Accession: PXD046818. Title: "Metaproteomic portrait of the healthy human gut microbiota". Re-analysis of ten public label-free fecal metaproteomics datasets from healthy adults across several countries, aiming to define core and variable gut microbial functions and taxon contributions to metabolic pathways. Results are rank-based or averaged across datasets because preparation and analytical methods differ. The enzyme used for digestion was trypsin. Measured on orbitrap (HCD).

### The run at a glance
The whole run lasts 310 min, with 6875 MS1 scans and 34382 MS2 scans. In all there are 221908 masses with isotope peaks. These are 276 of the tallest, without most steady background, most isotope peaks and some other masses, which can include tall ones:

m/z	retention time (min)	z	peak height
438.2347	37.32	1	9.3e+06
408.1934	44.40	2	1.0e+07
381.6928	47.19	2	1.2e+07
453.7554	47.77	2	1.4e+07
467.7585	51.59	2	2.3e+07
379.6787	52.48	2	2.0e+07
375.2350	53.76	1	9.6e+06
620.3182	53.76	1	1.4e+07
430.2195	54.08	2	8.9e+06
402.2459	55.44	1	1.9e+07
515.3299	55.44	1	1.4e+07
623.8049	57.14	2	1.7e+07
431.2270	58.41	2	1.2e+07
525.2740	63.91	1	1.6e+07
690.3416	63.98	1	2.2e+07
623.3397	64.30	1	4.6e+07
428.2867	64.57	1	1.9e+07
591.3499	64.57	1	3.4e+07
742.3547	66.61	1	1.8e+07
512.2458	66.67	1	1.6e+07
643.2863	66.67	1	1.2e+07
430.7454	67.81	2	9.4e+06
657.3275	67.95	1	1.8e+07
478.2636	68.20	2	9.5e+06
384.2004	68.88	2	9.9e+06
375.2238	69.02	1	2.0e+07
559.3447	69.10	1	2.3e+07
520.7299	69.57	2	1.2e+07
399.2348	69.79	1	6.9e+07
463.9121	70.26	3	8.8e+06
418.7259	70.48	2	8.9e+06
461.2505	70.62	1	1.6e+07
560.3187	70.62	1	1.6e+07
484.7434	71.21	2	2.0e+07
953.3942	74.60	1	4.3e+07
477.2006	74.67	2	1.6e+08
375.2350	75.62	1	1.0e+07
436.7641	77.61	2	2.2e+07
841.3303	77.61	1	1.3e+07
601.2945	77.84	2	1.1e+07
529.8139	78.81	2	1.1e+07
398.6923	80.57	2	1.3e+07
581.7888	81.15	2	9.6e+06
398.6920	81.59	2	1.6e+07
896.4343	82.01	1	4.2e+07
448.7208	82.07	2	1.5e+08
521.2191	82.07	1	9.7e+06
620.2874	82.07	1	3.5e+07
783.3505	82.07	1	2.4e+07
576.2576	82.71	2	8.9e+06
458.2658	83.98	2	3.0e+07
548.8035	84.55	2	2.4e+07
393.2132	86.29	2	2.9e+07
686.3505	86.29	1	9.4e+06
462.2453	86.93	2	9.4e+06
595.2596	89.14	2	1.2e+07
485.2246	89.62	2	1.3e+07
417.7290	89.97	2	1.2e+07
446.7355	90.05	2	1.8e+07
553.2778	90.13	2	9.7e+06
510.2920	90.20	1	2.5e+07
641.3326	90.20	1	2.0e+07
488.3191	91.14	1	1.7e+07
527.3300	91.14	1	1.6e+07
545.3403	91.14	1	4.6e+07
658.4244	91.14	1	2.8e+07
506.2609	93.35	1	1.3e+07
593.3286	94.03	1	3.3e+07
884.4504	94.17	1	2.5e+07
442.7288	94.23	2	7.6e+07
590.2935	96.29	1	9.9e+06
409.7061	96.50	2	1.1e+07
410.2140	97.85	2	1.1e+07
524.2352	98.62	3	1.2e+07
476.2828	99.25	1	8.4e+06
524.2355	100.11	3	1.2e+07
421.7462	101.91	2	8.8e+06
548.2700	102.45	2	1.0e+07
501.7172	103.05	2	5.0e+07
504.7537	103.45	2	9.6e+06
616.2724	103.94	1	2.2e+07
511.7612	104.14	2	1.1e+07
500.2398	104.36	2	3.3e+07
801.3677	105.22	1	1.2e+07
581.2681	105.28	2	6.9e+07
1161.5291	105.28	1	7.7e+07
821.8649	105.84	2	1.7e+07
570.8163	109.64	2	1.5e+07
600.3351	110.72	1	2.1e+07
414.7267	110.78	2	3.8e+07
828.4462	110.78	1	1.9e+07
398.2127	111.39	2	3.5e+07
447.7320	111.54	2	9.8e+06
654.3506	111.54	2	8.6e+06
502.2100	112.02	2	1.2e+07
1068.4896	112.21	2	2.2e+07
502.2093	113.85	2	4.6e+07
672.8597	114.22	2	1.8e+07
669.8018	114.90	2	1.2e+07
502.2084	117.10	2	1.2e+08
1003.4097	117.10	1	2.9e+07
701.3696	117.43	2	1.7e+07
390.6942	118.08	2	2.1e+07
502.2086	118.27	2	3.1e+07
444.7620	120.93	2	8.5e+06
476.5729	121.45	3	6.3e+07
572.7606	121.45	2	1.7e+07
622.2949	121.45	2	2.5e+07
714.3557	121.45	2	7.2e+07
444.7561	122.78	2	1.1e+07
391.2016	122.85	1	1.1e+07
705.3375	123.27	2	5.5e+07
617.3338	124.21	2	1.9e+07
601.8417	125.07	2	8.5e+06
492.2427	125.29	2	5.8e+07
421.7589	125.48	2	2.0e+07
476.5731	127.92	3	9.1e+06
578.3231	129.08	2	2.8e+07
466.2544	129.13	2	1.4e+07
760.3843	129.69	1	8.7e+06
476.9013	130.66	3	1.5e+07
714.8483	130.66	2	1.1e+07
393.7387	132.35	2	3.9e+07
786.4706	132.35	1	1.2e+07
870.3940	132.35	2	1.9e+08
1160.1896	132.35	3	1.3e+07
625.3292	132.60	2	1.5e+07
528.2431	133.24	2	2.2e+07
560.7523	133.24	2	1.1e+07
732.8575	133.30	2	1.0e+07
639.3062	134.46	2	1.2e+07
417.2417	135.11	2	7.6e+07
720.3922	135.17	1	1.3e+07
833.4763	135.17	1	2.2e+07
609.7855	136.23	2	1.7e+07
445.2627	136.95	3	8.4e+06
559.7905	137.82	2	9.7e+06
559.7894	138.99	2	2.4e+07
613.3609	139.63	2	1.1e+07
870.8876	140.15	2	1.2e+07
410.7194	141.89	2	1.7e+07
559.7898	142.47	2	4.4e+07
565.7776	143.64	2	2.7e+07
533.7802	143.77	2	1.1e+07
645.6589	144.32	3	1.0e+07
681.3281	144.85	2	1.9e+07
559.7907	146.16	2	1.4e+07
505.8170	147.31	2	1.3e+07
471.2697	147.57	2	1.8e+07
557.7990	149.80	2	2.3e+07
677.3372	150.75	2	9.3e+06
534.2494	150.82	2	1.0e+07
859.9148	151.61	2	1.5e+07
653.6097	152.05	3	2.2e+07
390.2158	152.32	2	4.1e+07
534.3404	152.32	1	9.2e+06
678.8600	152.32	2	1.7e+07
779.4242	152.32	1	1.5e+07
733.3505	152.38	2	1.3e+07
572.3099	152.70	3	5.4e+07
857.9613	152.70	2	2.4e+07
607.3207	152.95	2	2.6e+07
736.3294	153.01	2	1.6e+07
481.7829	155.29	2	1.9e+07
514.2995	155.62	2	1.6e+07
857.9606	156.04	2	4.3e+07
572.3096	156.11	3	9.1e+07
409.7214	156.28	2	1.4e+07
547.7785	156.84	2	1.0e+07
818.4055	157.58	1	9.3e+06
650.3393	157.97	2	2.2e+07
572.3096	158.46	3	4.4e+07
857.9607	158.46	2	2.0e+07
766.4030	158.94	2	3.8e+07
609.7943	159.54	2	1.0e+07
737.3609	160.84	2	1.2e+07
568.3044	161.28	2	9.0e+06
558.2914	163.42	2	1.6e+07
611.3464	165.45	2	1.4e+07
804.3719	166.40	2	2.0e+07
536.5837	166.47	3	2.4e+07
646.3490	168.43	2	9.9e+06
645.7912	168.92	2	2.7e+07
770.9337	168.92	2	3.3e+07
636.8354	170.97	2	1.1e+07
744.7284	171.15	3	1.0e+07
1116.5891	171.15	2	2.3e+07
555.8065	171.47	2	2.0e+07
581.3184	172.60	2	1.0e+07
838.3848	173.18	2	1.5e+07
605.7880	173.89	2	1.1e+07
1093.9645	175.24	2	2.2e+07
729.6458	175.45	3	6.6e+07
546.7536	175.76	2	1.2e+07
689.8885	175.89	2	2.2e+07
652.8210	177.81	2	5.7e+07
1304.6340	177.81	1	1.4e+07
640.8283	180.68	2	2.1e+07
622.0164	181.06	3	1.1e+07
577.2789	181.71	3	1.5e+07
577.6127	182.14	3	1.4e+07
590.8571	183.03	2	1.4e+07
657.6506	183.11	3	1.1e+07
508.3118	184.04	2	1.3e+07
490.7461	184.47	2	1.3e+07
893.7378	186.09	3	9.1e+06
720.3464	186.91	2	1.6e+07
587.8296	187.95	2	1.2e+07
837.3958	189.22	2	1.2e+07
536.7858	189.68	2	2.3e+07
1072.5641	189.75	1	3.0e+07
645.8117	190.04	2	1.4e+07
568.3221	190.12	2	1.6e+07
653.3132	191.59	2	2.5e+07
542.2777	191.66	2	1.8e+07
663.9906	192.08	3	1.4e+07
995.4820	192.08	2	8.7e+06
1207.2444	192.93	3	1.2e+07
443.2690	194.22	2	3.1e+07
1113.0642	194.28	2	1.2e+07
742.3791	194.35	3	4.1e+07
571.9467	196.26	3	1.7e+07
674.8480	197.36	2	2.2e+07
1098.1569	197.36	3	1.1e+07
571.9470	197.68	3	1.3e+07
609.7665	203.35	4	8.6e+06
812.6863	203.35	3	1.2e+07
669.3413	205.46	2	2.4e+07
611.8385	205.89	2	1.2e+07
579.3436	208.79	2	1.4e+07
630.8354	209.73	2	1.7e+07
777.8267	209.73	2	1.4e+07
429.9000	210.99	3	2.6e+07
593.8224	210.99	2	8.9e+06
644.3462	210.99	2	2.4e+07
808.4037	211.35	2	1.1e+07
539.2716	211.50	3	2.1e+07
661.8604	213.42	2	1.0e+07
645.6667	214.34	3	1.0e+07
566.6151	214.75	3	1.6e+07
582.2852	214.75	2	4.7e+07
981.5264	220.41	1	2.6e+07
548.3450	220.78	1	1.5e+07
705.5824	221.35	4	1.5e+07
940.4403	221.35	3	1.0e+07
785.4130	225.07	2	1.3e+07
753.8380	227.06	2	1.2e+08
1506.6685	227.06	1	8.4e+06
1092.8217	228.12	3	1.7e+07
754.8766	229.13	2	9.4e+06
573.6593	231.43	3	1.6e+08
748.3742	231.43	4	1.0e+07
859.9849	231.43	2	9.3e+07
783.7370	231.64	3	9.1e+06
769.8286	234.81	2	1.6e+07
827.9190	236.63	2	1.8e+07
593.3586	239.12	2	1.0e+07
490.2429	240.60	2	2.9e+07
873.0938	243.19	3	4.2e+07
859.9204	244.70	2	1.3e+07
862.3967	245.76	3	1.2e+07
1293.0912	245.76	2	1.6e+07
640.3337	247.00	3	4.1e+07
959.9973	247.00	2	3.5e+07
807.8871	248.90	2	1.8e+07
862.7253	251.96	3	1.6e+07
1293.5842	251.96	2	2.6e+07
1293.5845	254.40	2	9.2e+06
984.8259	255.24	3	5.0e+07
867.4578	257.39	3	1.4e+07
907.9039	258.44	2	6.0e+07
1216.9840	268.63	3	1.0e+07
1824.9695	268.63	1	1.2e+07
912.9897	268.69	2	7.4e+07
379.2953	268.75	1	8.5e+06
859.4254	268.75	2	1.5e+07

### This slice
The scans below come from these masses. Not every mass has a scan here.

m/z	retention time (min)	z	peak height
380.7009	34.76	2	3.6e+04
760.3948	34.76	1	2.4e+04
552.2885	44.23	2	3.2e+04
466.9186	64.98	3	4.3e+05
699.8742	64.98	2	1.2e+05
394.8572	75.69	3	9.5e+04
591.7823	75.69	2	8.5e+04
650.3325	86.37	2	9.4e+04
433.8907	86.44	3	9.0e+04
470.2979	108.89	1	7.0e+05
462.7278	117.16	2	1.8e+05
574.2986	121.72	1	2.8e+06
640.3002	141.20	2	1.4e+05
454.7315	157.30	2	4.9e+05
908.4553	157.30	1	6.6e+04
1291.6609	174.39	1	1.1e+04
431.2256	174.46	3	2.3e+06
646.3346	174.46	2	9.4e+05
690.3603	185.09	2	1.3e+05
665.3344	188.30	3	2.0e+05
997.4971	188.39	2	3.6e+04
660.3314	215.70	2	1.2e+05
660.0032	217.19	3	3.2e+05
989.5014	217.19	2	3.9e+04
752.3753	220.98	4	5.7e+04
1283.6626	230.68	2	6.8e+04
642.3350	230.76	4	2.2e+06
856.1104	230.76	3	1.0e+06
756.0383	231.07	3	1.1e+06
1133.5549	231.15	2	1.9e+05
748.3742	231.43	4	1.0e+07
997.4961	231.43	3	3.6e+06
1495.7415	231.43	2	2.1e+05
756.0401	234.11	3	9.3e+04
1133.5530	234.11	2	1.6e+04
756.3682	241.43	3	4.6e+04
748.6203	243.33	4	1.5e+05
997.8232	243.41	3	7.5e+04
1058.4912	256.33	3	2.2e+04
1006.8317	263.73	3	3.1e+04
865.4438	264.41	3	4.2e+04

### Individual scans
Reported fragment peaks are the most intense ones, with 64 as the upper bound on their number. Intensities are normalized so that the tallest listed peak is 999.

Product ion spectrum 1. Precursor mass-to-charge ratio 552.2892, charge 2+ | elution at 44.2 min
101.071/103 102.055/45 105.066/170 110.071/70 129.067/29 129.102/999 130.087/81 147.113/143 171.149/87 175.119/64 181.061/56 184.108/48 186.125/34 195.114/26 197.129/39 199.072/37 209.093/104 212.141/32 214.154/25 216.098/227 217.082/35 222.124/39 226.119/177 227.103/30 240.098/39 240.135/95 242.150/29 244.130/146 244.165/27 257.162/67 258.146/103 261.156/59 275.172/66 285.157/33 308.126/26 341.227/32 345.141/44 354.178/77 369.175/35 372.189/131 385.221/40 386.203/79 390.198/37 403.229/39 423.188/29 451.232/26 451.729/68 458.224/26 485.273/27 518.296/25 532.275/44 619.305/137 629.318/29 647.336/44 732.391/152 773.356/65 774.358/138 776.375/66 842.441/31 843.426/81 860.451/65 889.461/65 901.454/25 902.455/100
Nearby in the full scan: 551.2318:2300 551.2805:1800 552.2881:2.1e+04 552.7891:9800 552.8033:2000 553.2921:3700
Possible peptides:
* DKQLSEQQK - firm
Fragment annotation:
ion	m/z
y1	147.113
y2	275.172
y3	403.229
y4	532.275
y5	619.305
y6	732.391
y7	860.451
b2	244.130
b3	372.189
b4	485.273
y1-H2O	129.102
y1-NH3	130.087
y2-H2O	257.162
y2-NH3	258.146
y3-H2O	385.221
y3-NH3	386.203
y7-H2O	842.441
y7-NH3	843.426
b2-H2O	226.119
b2-NH3	227.103
b3-H2O	354.178
internal SEQ	345.141
internal QLSE	458.224
imm(Q)	101.071
imm(E)	102.055

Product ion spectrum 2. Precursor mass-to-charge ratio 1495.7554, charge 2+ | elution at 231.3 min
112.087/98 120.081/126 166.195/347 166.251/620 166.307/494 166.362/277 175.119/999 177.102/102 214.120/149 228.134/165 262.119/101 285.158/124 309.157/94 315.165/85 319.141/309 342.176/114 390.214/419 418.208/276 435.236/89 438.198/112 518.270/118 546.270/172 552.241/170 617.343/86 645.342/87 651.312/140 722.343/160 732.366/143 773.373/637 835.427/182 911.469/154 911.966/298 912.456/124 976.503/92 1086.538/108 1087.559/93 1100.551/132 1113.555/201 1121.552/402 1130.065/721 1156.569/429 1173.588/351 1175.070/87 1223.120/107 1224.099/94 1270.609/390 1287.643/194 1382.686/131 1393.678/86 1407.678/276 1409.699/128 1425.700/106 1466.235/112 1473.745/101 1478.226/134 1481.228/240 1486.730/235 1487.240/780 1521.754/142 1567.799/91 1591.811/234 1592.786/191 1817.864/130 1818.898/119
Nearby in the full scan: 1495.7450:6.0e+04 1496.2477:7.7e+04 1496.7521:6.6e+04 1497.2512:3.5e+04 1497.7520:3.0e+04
Possible peptides:
* GFGGVQVSPPNENVAIHNPFRPWWER - firm
Fragment annotation:
ion	m/z
y1	175.119
y5	773.373
y8	1173.588
y9	1287.643
y14++	911.469
y18++	1130.065
y20++	1223.120
y24++	1393.678
b3	262.119
b4	319.141
b5	418.208
b6	546.270
b7	645.342
b8	732.366
b14	1382.686
b18	1817.864
y6-NH3	912.456
y8-NH3	1156.569
y9-NH3	1270.609
y10-NH3	1407.678
y12-NH3	1591.811
y18-NH3++	1121.552
b21-H2O++	1100.551
a2	177.102
a5	390.214
a6	518.270
a7	617.343
parent-H2O++	1486.730
parent-NH3++	1487.240
internal NV	214.120
internal VQ	228.134
internal GVQ	285.158
internal PPN	309.157
internal QVS	315.165
internal GGVQ	342.176
internal PPNE	438.198
internal PPNEN	552.241
internal PPNENV	651.312
imm(R-NH3)	112.087
imm(F)	120.081
y14++ iso1	911.966

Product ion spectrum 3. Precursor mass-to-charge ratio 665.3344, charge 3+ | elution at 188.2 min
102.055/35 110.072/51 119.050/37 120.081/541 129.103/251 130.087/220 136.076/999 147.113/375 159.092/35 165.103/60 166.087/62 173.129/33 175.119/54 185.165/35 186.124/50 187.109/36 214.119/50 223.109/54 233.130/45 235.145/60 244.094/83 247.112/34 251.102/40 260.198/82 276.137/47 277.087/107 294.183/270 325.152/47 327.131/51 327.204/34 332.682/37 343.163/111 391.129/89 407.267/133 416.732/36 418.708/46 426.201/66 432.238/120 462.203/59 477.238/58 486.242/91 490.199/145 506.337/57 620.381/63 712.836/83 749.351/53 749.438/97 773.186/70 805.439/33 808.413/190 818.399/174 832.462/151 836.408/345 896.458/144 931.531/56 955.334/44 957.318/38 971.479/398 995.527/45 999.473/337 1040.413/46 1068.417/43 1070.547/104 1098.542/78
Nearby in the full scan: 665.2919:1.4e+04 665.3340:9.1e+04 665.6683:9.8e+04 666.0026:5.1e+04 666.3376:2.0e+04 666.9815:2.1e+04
Possible peptides:
* FQRPYGSYVM(ox)ENVLFK - firm
Fragment annotation:
ion	m/z
y1	147.113
y2	294.183
y3	407.267
y4	506.337
y5	620.381
y7	896.458
y8	995.527
b2	276.137
b3	432.238
b7	836.408
b7++	418.708
b8	999.473
b9	1098.542
y1-H2O	129.103
y1-NH3	130.087
y7-CH4SO	832.462
y8-CH4SO	931.531
b7-H2O	818.399
a7	808.413
a8	971.479
a9	1070.547
internal NV-CO	186.124
internal NV	214.119
internal SY-CO	223.109
internal EN	244.094
internal VM(ox)	247.112
internal SY	251.102
internal M(ox)E	277.087
internal ENV-H2O	325.152
internal NVL	327.204
internal ENV	343.163
internal M(ox)EN	391.129
internal VM(ox)EN	490.199
imm(E)	102.055
imm(F)	120.081
imm(Y)	136.076

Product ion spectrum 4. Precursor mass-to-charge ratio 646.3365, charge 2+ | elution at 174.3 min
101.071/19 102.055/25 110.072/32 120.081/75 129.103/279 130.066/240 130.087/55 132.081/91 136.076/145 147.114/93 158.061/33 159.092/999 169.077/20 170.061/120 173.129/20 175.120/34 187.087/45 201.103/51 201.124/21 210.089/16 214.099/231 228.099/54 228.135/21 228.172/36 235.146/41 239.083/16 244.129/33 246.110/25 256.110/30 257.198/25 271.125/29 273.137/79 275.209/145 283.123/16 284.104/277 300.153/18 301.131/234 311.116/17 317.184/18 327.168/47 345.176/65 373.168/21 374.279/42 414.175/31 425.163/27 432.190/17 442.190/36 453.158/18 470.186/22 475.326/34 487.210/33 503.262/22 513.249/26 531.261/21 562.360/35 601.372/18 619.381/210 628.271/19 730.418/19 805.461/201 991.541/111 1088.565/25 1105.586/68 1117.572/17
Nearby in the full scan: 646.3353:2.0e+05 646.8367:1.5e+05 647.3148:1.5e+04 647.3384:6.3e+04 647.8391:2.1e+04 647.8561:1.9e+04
Possible peptides:
* WNWWGSTVKK - firm
Fragment annotation:
ion	m/z
y1	147.114
y2	275.209
y3	374.279
y4	475.326
y5	562.360
y6	619.381
y7	805.461
y8	991.541
y9	1105.586
b2	301.131
b3	487.210
y1-H2O	129.103
y1-NH3	130.087
y2-H2O	257.198
y6-H2O	601.372
y9-NH3	1088.565
b2-H2O	283.123
b2-NH3	284.104
b3-NH3	470.186
a2	273.137
internal TV-CO	173.129
internal TV	201.124
internal GST-H2O	228.099
internal VK	228.172
internal GST	246.110
internal GSTV	345.176
internal WW	373.168
internal WGST	432.190
imm(W)	159.092

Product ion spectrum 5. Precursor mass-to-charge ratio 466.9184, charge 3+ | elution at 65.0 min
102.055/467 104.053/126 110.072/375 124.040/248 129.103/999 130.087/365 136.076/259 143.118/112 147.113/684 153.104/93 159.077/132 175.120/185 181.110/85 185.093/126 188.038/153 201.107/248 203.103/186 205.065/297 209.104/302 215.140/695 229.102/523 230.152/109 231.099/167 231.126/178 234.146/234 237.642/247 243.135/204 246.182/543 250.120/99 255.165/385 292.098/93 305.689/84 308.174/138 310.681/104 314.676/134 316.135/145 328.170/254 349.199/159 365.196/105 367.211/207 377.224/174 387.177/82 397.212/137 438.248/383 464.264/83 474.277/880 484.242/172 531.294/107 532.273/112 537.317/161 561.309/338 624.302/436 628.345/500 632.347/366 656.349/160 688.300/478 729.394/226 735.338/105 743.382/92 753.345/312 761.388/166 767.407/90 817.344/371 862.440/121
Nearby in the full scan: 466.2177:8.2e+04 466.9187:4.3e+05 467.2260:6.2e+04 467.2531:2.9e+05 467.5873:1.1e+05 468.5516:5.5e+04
Possible peptides:
* TKHAVTEASPMVK - firm
Fragment annotation:
ion	m/z
y1	147.113
y2	246.182
y3	377.224
y4	474.277
y4++	237.642
y5	561.309
y6	632.347
y7	761.388
y8	862.440
b2	230.152
b3	367.211
b4	438.248
b5	537.317
b7	767.407
y1-H2O	129.103
y1-NH3	130.087
y7-H2O	743.382
b3-H2O	349.199
b6-H2O++	310.681
internal HAV	308.174
internal SPM	316.135
internal PMV	328.170
imm(E)	102.055
imm(M)	104.053
imm(H)	110.072

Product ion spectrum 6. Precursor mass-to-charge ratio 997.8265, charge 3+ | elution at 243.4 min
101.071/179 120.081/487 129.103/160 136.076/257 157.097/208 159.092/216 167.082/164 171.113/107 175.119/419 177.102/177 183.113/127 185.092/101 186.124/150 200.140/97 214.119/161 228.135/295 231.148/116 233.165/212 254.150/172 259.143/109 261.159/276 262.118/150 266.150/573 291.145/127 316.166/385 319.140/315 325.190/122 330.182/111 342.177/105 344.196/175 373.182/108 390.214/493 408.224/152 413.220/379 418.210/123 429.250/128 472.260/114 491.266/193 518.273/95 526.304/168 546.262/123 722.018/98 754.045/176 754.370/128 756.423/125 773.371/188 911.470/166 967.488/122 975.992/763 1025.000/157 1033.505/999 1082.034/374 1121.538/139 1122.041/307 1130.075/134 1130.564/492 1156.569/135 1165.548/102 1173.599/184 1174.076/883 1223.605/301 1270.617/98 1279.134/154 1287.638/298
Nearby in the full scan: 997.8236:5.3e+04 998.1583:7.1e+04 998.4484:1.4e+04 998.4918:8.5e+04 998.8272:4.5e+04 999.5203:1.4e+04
Relative to scan 2, this peptide measures about 0.96 Da heavier. Shared peaks include that scan's b4, b5, b6, y1, y5, y8, y9 and y14++. Moved by the same mass, divided by the ion's charge: scan 2's y18++ to 1130.564, y20++ to 1223.605.
Possible peptides:
* GFGGVQVSPPN(deam)ENVAIHNPFRPWWER - firm
Fragment annotation:
ion	m/z
y1	175.119
y5	773.371
y8	1173.599
y9	1287.638
y14++	911.470
y15++	975.992
y16++	1033.505
y17++	1082.034
y18++	1130.564
y19++	1174.076
y20++	1223.605
b3	262.118
b4	319.140
b5	418.210
b6	546.262
y8-NH3	1156.569
y9-NH3	1270.617
y15-NH3++	967.488
y16-NH3++	1025.000
y18-H2O++	1121.538
y18-NH3++	1122.041
y19-NH3++	1165.548
y21-NH3++	1279.134
a2	177.102
a4	291.145
a5	390.214
a6	518.273
internal GV-CO	129.103
internal GV	157.097
internal SP-H2O	167.082
internal VA	171.113
internal SP	185.092
internal NV-CO	186.124
internal VQ-CO	200.140
internal NV	214.119
internal VQ	228.135
internal GGVQ	342.177
imm(Q)	101.071
imm(F)	120.081
imm(W)	159.092

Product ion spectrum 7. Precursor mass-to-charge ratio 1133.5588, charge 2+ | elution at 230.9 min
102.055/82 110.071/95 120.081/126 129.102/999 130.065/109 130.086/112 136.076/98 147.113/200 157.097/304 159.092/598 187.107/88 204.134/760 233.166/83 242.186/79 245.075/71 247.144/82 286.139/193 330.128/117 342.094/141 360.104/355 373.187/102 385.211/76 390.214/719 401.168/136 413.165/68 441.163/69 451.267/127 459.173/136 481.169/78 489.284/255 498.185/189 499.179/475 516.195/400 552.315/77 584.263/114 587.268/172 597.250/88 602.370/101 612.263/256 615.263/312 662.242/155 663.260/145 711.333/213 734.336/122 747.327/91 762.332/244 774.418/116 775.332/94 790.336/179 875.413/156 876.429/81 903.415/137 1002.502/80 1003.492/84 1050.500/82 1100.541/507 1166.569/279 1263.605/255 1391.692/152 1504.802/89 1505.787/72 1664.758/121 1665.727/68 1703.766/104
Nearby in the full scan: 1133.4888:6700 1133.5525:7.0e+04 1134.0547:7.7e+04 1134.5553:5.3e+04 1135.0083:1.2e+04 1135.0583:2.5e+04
Possible peptides:
* GVEDDVFIKYPNDGDIVWGK - firm
Fragment annotation:
ion	m/z
y1	147.113
y2	204.134
y3	390.214
y4	489.284
y5	602.370
y7	774.418
y10	1100.541
y12	1391.692
y13	1504.802
b2	157.097
b3	286.139
b4	401.168
b5	516.195
b6	615.263
b7	762.332
b8	875.413
b10	1166.569
b15	1664.758
y1-NH3	130.086
y2-NH3	187.107
y3-NH3	373.187
b5-H2O	498.185
b6-H2O	597.250
a2	129.102
a6	587.268
a7	734.336
internal IK	242.186
internal ED	245.075
internal VF	247.144
internal DDV	330.128
internal EDD-H2O	342.094
internal EDD	360.104
internal GDIV	385.211
internal VEDD	459.173
internal PNDGD	499.179
internal FIKY	552.315
internal PNDGDI	612.263
imm(E)	102.055
imm(F)	120.081
imm(Y)	136.076
imm(W)	159.092

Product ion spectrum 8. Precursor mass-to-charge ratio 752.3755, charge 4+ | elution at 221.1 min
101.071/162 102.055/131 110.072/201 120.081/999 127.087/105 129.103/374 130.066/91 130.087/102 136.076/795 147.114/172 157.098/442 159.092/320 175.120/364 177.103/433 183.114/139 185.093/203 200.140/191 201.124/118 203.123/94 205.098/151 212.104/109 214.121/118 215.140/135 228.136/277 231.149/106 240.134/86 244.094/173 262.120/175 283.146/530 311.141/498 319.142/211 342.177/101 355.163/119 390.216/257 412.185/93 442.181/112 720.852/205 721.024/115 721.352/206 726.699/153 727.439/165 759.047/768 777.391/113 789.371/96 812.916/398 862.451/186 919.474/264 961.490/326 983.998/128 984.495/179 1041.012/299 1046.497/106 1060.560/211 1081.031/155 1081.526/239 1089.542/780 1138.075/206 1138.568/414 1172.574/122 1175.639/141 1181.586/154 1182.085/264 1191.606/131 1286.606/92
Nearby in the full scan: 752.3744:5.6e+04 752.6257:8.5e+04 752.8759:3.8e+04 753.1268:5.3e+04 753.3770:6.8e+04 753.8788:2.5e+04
Possible peptides:
* GFGGVQVSPPNENVAIHNPFRP(ox)WWER - speculative
* GFGGVQVSPPNENVAIHNPFRPW(ox)WER - speculative
* GFGGVQVSPPNENVAIHNPFRPWW(ox)ER - speculative
Fragment annotation for the leading candidate:
ion	m/z
y1	175.120
y5	789.371
y10++	720.852
y11++	777.391
y12++	812.916
y13++	862.451
y14++	919.474
y15++	983.998
y16++	1041.012
y17++	1089.542
y17+++	726.699
y18++	1138.075
y18+++	759.047
y19++	1181.586
b2	205.098
b3	262.120
b4	319.142
y8-NH3	1172.574
y9-NH3	1286.606
y17-NH3++	1081.031
a2	177.103
internal GV-CO	129.103
internal GV	157.098
internal SP	185.093
internal VQ-CO	200.140
internal PN	212.104
internal NV	214.121
internal VQ	228.136
internal NE	244.094
internal GGVQ	342.177
imm(Q)	101.071
imm(E)	102.055
imm(H)	110.072
imm(F)	120.081
imm(W)	159.092
y10++ iso1	721.352
y15++ iso1	984.495
y17-NH3++ iso1	1081.526
y18++ iso1	1138.568
y19++ iso1	1182.085

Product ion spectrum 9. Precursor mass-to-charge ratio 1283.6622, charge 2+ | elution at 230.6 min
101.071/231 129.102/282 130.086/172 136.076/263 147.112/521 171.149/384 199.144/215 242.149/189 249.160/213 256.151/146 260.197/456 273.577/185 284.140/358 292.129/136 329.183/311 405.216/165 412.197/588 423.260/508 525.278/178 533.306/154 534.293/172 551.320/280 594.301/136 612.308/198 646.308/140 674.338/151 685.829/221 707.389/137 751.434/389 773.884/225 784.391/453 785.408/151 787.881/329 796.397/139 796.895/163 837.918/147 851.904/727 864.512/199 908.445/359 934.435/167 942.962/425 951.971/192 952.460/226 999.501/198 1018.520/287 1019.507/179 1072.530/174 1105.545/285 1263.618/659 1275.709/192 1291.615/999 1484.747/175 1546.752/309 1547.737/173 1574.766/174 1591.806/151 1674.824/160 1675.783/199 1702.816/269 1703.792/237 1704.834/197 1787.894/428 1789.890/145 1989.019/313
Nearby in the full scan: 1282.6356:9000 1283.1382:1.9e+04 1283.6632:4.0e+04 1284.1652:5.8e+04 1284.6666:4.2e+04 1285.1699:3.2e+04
Possible peptides:
* VVGGEDARPHSWPWQISLQYLK - firm
Fragment annotation:
ion	m/z
y1	147.112
y2	260.197
y3	423.260
y4	551.320
y6	751.434
y7	864.512
y10	1275.709
b2	199.144
b8	784.391
b10	1018.520
b11	1105.545
b12	1291.615
b12++	646.308
b14	1574.766
b14++	787.881
b15	1702.816
b15++	851.904
b16++	908.445
b17++	951.971
b19++	1072.530
y1-H2O	129.102
y1-NH3	130.086
y4-H2O	533.306
y4-NH3	534.293
b13-H2O++	685.829
b17-H2O++	942.962
b18-H2O++	999.501
a2	171.149
a12	1263.618
a14	1546.752
internal QI	242.149
internal WP	284.140
internal QY	292.129
internal QIS	329.183
internal LQY	405.216
internal PWQ	412.197
internal PWQI	525.278
imm(Q)	101.071
imm(Y)	136.076

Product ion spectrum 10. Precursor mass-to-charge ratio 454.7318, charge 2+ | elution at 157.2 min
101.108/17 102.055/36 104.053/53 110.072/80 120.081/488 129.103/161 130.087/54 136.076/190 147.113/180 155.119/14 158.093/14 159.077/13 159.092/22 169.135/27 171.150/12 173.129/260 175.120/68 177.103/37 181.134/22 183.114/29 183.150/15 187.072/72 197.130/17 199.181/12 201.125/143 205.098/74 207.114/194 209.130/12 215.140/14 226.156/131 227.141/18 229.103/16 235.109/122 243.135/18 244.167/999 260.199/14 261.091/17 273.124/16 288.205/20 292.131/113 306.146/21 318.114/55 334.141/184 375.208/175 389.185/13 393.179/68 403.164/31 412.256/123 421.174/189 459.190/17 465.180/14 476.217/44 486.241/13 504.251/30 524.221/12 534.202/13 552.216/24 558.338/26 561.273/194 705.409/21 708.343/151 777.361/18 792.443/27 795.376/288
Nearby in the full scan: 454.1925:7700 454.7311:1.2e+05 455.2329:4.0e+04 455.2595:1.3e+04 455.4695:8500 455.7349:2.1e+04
Possible peptides:
* ISFGEMPK - firm
Fragment annotation:
ion	m/z
y1	147.113
y2	244.167
y3	375.208
y4	504.251
y5	561.273
y6	708.343
y7	795.376
b2	201.125
y1-H2O	129.103
y1-NH3	130.087
y2-H2O	226.156
y2-NH3	227.141
y4-H2O	486.241
y7-H2O	777.361
y7-H2O++	389.185
b2-H2O	183.114
a2	173.129
internal GE-CO	159.077
internal FG-CO	177.103
internal GE	187.072
internal FG	205.098
internal SF-CO	207.114
internal MP	229.103
internal SF	235.109
internal EM	261.091
internal SFG	292.131
internal GEM	318.114
internal FGE	334.141
internal SFGE	421.174
internal FGEM	465.180
imm(K)	101.108
imm(E)	102.055
imm(M)	104.053
imm(F)	120.081

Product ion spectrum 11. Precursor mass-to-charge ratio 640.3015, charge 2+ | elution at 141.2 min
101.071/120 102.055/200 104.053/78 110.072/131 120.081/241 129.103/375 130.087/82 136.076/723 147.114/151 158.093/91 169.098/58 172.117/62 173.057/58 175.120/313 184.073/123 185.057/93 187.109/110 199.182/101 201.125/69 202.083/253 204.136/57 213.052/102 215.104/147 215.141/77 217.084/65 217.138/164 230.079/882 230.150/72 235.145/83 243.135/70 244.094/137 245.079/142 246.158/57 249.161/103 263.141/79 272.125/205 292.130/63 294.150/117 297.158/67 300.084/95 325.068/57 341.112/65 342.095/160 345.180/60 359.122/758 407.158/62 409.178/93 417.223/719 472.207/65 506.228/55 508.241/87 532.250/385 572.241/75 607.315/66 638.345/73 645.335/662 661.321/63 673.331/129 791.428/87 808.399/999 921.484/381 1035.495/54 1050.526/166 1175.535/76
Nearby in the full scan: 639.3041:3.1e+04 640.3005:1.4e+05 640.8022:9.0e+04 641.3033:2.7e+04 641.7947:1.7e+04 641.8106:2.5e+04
Possible peptides:
* NDELYLDGNAR - firm
Fragment annotation:
ion	m/z
y1	175.120
y2	246.158
y4	417.223
y5	532.250
y6	645.335
y7	808.399
y8	921.484
y9	1050.526
b2	230.079
b3	359.122
b4	472.207
y1-NH3	158.093
b2-NH3	213.052
b3-H2O	341.112
b3-NH3	342.095
a2	202.083
internal DG	173.057
internal EL-CO	215.141
internal DE-CO	217.084
internal EL	243.135
internal DE	245.079
imm(E)	102.055
imm(Y)	136.076

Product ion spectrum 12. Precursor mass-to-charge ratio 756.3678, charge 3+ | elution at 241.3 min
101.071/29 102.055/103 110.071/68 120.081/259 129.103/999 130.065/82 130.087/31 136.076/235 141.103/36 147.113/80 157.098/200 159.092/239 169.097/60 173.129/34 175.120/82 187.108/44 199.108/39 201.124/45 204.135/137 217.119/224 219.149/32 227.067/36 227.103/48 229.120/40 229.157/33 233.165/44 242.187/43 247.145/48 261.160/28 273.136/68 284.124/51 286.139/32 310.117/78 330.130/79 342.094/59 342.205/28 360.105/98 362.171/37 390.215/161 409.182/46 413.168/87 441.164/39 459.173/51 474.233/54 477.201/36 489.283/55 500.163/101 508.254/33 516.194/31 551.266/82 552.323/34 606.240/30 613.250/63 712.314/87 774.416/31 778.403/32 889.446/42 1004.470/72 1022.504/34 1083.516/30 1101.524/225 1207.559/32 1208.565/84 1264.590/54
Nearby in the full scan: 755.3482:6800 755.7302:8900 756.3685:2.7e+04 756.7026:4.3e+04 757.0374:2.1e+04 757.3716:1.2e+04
Relative to scan 7, the neutral mass is about 0.98 Da heavier. Recurring here: scan 7's b2, b3, b5, y1, y2, y3, y4 and y7. Shifted by that mass: that scan's y10 to 1101.524.
Possible peptides:
* GVEDDVFIKYPN(deam)DGDIVWGK - firm
Fragment annotation:
ion	m/z
y1	147.113
y2	204.135
y3	390.215
y4	489.283
y7	774.416
y8	889.446
y9	1004.470
y10	1101.524
y10++	551.266
y11	1264.590
b2	157.098
b3	286.139
b5	516.194
y1-NH3	130.087
y2-NH3	187.108
y10-H2O	1083.516
a2	129.103
internal VE-CO	201.124
internal VF-CO	219.149
internal VE	229.120
internal FI-CO	233.165
internal IK	242.187
internal VF	247.145
internal FI	261.160
internal DDV	330.130
internal EDD-H2O	342.094
internal EDD	360.105
internal DVF	362.171
internal VEDD	459.173
internal DDVF	477.201
internal PN(deam)DGD	500.163
internal FIKY	552.323
internal PN(deam)DGDI	613.250
imm(E)	102.055
imm(F)	120.081
imm(Y)	136.076
imm(W)	159.092

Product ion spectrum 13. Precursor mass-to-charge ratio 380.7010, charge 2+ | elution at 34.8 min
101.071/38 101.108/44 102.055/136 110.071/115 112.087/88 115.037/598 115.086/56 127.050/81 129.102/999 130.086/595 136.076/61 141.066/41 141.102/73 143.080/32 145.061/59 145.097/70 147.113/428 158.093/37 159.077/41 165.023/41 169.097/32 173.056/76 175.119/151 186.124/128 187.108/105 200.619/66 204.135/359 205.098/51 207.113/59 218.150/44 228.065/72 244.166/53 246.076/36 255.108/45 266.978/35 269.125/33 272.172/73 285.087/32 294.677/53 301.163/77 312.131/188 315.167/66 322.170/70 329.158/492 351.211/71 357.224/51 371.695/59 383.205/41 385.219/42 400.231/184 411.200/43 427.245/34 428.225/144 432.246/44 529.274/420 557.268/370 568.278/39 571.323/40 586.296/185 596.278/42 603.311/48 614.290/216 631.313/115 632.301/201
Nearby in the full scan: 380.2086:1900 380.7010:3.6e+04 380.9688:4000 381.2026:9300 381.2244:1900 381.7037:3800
Possible peptides:
* GDRVEGK - good
Fragment annotation:
ion	m/z
y1	147.113
y2	204.135
y4	432.246
y5++	294.677
b2	173.056
b3	329.158
b4	428.225
b5	557.268
b6	614.290
y1-H2O	129.102
y1-NH3	130.086
y2-H2O	186.124
y2-NH3	187.108
y3-H2O	315.167
y5-NH3	571.323
b3-NH3	312.131
b4-NH3	411.200
b6-H2O	596.278
a2	145.061
a3	301.163
a4	400.231
a5	529.274
a6	586.296
parent-H2O++	371.695
internal RVE	385.219
imm(K)	101.108
imm(E)	102.055
imm(R-NH3)	112.087

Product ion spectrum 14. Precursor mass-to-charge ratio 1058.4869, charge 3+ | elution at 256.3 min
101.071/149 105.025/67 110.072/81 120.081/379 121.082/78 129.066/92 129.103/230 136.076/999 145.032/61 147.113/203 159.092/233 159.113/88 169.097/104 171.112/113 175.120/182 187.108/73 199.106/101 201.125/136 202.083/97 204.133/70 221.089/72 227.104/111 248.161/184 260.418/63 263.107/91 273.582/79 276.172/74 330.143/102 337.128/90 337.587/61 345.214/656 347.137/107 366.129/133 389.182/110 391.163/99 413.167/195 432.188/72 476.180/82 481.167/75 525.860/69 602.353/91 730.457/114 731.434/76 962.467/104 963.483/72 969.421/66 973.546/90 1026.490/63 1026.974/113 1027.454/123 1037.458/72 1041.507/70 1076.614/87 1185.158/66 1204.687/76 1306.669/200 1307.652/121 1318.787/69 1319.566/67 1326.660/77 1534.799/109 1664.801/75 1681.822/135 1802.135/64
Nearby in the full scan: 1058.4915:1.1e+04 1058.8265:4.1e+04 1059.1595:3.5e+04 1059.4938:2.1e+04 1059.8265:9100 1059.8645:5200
Possible peptides:
* GASGGYSVGYDSYDLFDLGEFDQKGSIPTK - good
Fragment annotation:
ion	m/z
y1	147.113
y2	248.161
y3	345.214
y6	602.353
y7	730.457
y9	973.546
y12	1306.669
y14	1534.799
b2	129.066
b5	330.143
y1-H2O	129.103
a2	101.071
internal SV-CO	159.113
internal SV-H2O	169.097
internal LG	171.112
internal SV	187.108
internal PT	199.106
internal SI	201.125
internal SGG	202.083
internal YDS	366.129
internal FDQ	391.163
imm(F)	120.081
imm(Y)	136.076

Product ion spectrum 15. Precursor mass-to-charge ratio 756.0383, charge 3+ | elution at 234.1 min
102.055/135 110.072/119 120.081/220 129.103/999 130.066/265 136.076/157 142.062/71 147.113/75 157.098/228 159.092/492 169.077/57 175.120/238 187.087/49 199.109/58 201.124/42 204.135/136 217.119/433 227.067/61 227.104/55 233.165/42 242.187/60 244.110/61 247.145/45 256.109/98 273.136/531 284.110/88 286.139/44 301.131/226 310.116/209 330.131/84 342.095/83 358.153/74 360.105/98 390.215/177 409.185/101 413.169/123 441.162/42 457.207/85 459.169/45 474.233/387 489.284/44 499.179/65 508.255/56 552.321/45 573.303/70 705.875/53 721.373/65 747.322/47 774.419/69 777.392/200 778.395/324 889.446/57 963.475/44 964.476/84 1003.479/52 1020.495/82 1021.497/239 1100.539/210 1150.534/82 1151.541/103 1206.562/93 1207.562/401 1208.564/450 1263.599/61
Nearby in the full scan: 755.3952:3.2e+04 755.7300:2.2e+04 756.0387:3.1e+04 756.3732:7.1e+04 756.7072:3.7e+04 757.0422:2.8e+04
The same neutral mass as scan 7, in a different charge state, but 3 min later. Recurring here: scan 7's b2, b3, y1, y2, y3, y4, y7 and y10.
Possible peptides:
* GVEDDVFIKYPNDGDIVWGK - firm
Fragment annotation:
ion	m/z
y1	147.113
y2	204.135
y3	390.215
y4	489.284
y7	774.419
y8	889.446
y9	1003.479
y10	1100.539
y11	1263.599
b2	157.098
b3	286.139
a2	129.103
internal DDV	330.131
internal EDD-H2O	342.095
internal EDD	360.105
internal PNDGD	499.179
internal FIKY	552.321
imm(E)	102.055
imm(F)	120.081
imm(Y)	136.076
imm(W)	159.092

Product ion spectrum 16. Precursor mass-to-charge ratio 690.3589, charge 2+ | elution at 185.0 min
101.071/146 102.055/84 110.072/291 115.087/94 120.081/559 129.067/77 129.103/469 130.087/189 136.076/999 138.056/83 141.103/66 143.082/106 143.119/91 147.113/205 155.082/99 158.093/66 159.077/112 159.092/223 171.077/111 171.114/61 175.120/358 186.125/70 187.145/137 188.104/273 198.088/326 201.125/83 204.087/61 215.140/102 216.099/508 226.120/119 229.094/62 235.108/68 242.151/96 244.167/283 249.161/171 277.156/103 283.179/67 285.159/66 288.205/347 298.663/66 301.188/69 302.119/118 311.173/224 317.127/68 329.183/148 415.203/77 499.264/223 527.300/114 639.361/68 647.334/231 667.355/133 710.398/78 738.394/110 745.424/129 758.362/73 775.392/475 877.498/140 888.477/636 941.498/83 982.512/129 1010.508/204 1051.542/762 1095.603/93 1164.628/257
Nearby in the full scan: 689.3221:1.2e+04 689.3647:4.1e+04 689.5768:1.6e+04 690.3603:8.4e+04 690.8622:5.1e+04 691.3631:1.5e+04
Possible peptides:
* NTLYLQMNNLR - firm
Fragment annotation:
ion	m/z
y1	175.120
y2	288.205
y5	647.334
y6	775.392
y7	888.477
y8	1051.542
y9	1164.628
b2	216.099
b3	329.183
y1-NH3	158.093
y4-NH3	499.264
y6-NH3	758.362
b2-H2O	198.088
b3-H2O	311.173
a2	188.104
a3	301.188
internal TL-CO	187.145
internal TL	215.140
internal NN	229.094
internal LQ	242.151
internal LY-CO	249.161
internal LY	277.156
imm(Q)	101.071
imm(Y)	136.076

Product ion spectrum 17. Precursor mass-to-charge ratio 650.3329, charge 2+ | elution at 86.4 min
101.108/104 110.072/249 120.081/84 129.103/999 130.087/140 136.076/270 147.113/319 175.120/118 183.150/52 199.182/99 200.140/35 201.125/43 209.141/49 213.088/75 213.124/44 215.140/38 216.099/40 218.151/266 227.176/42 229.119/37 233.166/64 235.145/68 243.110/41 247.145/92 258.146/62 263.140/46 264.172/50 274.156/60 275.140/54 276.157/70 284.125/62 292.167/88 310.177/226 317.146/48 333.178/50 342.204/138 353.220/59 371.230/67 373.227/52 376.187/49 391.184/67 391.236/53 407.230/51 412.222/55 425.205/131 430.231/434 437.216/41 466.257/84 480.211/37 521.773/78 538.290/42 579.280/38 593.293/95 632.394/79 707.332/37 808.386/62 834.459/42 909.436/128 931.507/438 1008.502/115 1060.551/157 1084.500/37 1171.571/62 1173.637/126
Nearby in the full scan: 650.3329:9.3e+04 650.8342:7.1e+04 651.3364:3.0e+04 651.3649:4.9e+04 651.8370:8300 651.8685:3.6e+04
Possible peptides:
* KYVTTNYPDAK - firm
Fragment annotation:
ion	m/z
y1	147.113
y2	218.151
y3	333.178
y4	430.231
y5	593.293
y6	707.332
y7	808.386
y8	909.436
y9	1008.502
y10	1171.571
b2	292.167
b3	391.236
y1-H2O	129.103
y1-NH3	130.087
y2-H2O	200.140
y2-NH3	201.125
y4-H2O	412.222
b2-H2O	274.156
b2-NH3	275.140
b3-H2O	373.227
a1	101.108
a2	264.172
internal PDA	284.125
internal TTN	317.146
internal TTNY	480.211
imm(Y)	136.076

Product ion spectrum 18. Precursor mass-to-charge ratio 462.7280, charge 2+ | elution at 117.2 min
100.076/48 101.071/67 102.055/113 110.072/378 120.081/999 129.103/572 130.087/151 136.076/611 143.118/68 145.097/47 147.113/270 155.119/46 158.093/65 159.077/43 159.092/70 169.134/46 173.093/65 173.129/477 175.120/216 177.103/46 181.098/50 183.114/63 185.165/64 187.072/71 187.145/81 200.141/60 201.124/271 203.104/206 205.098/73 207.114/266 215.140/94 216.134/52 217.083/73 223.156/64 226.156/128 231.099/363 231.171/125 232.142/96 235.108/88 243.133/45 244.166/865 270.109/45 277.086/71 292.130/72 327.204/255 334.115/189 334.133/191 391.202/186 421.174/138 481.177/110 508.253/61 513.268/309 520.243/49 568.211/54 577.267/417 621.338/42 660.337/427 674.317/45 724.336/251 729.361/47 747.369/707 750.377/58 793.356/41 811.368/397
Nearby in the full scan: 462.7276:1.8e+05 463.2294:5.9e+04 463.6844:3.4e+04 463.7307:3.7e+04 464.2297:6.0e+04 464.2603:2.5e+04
Against scan 10, this peptide measures about 15.99 Da heavier. The peaks in common include that scan's b2, y1 and y2. Moved by the same mass: scan 10's y3 to 391.202, y4 to 520.243, y5 to 577.267, y6 to 724.336, y7 to 811.368.
Possible peptides:
* ISFGEM(ox)PK - firm
Fragment annotation:
ion	m/z
y1	147.113
y2	244.166
y3	391.202
y4	520.243
y5	577.267
y6	724.336
y7	811.368
b2	201.124
y1-H2O	129.103
y1-NH3	130.087
y2-H2O	226.156
y3-CH4SO	327.204
y5-CH4SO	513.268
y6-CH4SO	660.337
y7-CH4SO	747.369
y7-H2O	793.356
b2-H2O	183.114
a2	173.129
internal SFG	292.130
internal SFGE	421.174
internal FGEM(ox)	481.177
imm(E)	102.055
imm(F)	120.081

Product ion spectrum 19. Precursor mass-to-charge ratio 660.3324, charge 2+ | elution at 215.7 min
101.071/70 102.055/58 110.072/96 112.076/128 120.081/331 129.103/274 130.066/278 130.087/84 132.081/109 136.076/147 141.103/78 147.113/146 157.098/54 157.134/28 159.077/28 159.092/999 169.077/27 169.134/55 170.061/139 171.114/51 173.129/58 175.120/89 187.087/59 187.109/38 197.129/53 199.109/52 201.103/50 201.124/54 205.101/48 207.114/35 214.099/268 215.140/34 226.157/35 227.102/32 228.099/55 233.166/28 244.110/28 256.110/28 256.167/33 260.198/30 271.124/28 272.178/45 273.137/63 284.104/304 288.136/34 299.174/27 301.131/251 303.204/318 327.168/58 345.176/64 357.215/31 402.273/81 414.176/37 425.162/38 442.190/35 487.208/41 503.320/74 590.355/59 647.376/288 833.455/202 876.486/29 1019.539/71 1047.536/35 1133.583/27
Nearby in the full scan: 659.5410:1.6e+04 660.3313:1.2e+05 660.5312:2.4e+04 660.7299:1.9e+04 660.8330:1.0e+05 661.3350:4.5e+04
Relative to scan 4, this peptide measures about 27.99 Da heavier. The peaks in common include scan 4's b2, b3 and y1. Moved by the same mass: that scan's y2 to 303.204, y3 to 402.273, y4 to 503.320, y5 to 590.355, y6 to 647.376.
Possible peptides:
* WNWWGSTVK(fo)K - good
Fragment annotation:
ion	m/z
y1	147.113
y2	303.204
y3	402.273
y4	503.320
y5	590.355
y6	647.376
y7	833.455
y8	1019.539
y9	1133.583
b2	301.131
b3	487.208
y1-H2O	129.103
y1-NH3	130.087
b2-NH3	284.104
a2	273.137
internal TV-CO	173.129
internal TV	201.124
internal WG	244.110
internal VK(fo)	256.167
internal GSTV	345.176
internal TVK(fo)	357.215
imm(W)	159.092

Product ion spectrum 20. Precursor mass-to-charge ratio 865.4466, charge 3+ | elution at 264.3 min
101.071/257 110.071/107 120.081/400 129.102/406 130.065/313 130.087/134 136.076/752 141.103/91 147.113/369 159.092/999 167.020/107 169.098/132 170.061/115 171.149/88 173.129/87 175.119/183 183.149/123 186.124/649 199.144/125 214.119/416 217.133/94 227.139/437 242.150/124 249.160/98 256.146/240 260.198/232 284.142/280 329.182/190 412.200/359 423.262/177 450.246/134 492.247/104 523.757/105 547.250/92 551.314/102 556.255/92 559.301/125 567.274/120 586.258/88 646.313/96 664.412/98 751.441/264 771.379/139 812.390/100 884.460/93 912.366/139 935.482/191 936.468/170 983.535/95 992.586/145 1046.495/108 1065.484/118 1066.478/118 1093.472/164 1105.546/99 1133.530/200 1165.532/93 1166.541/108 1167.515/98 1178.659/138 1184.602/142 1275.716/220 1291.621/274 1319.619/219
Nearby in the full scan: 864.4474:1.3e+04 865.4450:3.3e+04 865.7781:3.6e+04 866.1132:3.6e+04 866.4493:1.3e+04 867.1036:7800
Compared with scan 9, this peptide measures about 28.01 Da heavier. Recurring here: that scan's y1, y2, y3, y4, y6 and y10. Shifted by that mass: that scan's b8 to 812.390, b11 to 1133.530, b12 to 1319.619.
Possible peptides:
* (fo)-VVGGEDARPHSWPWQISLQYLK - good
Fragment annotation:
ion	m/z
y1	147.113
y2	260.198
y3	423.262
y4	551.314
y5	664.412
y6	751.441
y8	992.586
y9	1178.659
y10	1275.716
y20++	1184.602
b2	227.139
b8	812.390
b10	1046.495
b10++	523.757
b11	1133.530
b11++	567.274
b12	1319.619
y1-H2O	129.102
y1-NH3	130.087
a2	199.144
a11	1105.546
a12	1291.621
internal VGG	214.119
internal QI	242.150
internal WP-CO	256.146
internal WP	284.142
internal QIS	329.182
internal PWQ	412.200
internal SLQY	492.247
imm(Q)	101.071
imm(H)	110.071
imm(Y)	136.076
imm(W)	159.092

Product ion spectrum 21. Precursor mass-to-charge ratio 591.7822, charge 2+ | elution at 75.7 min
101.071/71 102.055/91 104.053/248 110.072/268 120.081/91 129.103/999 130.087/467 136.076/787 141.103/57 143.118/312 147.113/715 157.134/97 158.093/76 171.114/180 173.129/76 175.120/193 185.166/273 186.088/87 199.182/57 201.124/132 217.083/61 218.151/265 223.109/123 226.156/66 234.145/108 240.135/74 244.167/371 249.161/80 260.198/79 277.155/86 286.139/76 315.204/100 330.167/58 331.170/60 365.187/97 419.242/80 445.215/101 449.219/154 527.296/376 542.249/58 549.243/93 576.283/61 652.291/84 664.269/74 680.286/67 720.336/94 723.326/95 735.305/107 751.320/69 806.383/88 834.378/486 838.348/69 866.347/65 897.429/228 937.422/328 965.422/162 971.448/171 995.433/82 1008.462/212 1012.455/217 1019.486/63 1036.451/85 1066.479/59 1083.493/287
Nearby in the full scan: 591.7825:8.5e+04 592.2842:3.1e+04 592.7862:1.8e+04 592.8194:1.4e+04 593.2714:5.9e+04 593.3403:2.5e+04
Possible peptides:
* VADYRDNMAK - firm
Fragment annotation:
ion	m/z
y1	147.113
y2	218.151
y7	897.429
y7++	449.219
y8	1012.455
y9	1083.493
y9++	542.249
b2	171.114
b3	286.139
b6	720.336
b7	834.378
b8	965.422
b9	1036.451
y1-H2O	129.103
y1-NH3	130.087
y2-NH3	201.124
y8-NH3	995.433
a2	143.118
a7	806.383
a8	937.422
a9	1008.462
internal YRDN	549.243
imm(M)	104.053
imm(Y)	136.076

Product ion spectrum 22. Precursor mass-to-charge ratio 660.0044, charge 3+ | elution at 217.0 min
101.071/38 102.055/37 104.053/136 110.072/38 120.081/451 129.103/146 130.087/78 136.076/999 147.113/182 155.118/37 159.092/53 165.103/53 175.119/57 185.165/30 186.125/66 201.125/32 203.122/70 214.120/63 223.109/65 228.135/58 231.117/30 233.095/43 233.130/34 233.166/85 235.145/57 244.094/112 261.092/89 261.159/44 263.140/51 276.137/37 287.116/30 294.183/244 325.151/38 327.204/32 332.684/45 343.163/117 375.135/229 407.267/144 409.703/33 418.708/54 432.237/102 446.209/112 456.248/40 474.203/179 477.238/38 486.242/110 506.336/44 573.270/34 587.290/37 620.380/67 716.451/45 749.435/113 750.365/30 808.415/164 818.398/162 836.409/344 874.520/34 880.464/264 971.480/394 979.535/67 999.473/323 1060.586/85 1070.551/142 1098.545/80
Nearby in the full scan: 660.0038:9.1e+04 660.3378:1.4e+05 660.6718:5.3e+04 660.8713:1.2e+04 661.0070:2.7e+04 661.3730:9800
Compared with scan 3, the neutral mass is about 15.99 Da lighter. The peaks in common include that scan's b7++, b8, b9, y1, y2, y3, y4 and y5. Shifted by that mass: that scan's y7 to 880.464, y8 to 979.535.
Possible peptides:
* FQRPYGSYVMENVLFK - firm
Fragment annotation:
ion	m/z
y1	147.113
y2	294.183
y3	407.267
y4	506.336
y5	620.380
y7	880.464
y8	979.535
b2	276.137
b3	432.237
b7	836.409
b7++	418.708
b8	999.473
b9	1098.545
y1-H2O	129.103
y1-NH3	130.087
b7-H2O	818.398
b7-H2O++	409.703
a7	808.415
a8	971.480
a9	1070.551
internal NV-CO	186.125
internal VM-CO	203.122
internal NV	214.120
internal VM	231.117
internal ME-CO	233.095
internal LF-CO	233.166
internal YV-CO	235.145
internal EN	244.094
internal ME	261.092
internal LF	261.159
internal YV	263.140
internal ENV-H2O	325.151
internal NVL	327.204
internal ENV	343.163
internal MEN	375.135
internal ENVL	456.248
internal VMEN	474.203
imm(Q)	101.071
imm(E)	102.055
imm(M)	104.053
imm(F)	120.081
imm(Y)	136.076

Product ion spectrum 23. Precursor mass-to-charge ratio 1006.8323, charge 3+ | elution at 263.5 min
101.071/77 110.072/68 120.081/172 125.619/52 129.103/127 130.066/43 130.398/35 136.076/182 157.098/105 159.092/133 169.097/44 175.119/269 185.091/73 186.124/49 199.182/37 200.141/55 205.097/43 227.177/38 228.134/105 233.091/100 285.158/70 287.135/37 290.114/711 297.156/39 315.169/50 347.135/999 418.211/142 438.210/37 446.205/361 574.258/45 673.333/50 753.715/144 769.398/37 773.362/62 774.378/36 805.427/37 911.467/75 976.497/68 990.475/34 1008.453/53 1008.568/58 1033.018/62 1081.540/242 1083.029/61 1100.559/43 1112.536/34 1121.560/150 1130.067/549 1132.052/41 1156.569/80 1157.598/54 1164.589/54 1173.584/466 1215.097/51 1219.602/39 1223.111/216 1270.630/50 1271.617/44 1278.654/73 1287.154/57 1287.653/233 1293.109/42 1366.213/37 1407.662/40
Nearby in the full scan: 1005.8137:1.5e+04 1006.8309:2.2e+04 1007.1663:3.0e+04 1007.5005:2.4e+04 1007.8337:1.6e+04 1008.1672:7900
Compared with scan 2, the neutral mass is about 27.98 Da heavier. The peaks in common include that scan's y1, y5, y8, y9, y14++, y18++ and y20++. Shifted by that mass: scan 2's b6 to 574.258, b7 to 673.333.
Possible peptides:
* (fo)-GFGGVQVSPPNENVAIHNPFRPWWER - good
Fragment annotation:
ion	m/z
y1	175.119
y5	773.362
y8	1173.584
y9	1287.653
y11++	769.398
y14++	911.467
y16++	1033.018
y17++	1081.540
y18++	1130.067
y20++	1223.111
y21++	1287.154
b2	233.091
b3	290.114
b4	347.135
b5	446.205
b6	574.258
b7	673.333
y2-NH3	287.135
y8-NH3	1156.569
y9-NH3	1270.630
y10-NH3	1407.662
y18-NH3++	1121.560
y19-H2O++	1164.589
y21-NH3++	1278.654
a2	205.097
a5	418.211
internal GV-CO	129.103
internal GV	157.098
internal SP	185.091
internal VQ-CO	200.141
internal VQ	228.134
internal GVQ	285.158
internal QVS-H2O	297.156
internal QVS	315.169
imm(Q)	101.071
imm(H)	110.072
imm(F)	120.081
imm(W)	159.092

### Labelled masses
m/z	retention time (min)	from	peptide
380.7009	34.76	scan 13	GDRVEGK
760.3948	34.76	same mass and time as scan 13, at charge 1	GDRVEGK
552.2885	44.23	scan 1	DKQLSEQQK
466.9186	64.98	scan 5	TKHAVTEASPMVK
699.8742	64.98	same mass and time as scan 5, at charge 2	TKHAVTEASPMVK
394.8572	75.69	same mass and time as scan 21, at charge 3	VADYRDNMAK
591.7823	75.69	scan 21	VADYRDNMAK
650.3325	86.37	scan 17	KYVTTNYPDAK
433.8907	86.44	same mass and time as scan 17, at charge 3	KYVTTNYPDAK
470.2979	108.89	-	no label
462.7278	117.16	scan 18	ISFGEM(ox)PK
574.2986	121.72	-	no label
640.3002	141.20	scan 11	NDELYLDGNAR
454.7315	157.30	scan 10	ISFGEMPK
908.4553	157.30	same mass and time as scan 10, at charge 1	ISFGEMPK
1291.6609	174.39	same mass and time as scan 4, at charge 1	WNWWGSTVKK
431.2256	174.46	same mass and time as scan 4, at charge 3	WNWWGSTVKK
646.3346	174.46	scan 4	WNWWGSTVKK
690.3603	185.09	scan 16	NTLYLQMNNLR
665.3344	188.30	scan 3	FQRPYGSYVM(ox)ENVLFK
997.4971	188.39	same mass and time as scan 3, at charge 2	FQRPYGSYVM(ox)ENVLFK
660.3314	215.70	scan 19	WNWWGSTVK(fo)K
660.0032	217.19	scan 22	FQRPYGSYVMENVLFK
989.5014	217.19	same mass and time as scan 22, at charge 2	FQRPYGSYVMENVLFK
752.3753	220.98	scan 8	GFGGVQVSPPNENVAIHNPFRP(ox)WWER (only a guess)
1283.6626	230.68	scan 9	VVGGEDARPHSWPWQISLQYLK
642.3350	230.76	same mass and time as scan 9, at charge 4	VVGGEDARPHSWPWQISLQYLK
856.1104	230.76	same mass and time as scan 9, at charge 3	VVGGEDARPHSWPWQISLQYLK
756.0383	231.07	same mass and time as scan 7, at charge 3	GVEDDVFIKYPNDGDIVWGK
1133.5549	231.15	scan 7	GVEDDVFIKYPNDGDIVWGK
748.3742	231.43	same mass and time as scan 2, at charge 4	GFGGVQVSPPNENVAIHNPFRPWWER
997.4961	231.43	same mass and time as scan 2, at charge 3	GFGGVQVSPPNENVAIHNPFRPWWER
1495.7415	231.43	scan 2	GFGGVQVSPPNENVAIHNPFRPWWER
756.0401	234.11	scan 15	GVEDDVFIKYPNDGDIVWGK
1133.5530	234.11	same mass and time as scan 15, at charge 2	GVEDDVFIKYPNDGDIVWGK
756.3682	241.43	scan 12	GVEDDVFIKYPN(deam)DGDIVWGK
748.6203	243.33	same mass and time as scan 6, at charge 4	GFGGVQVSPPN(deam)ENVAIHNPFRPWWER
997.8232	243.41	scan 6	GFGGVQVSPPN(deam)ENVAIHNPFRPWWER
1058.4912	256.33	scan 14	GASGGYSVGYDSYDLFDLGEFDQKGSIPTK
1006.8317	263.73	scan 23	(fo)-GFGGVQVSPPNENVAIHNPFRPWWER
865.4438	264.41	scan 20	(fo)-VVGGEDARPHSWPWQISLQYLK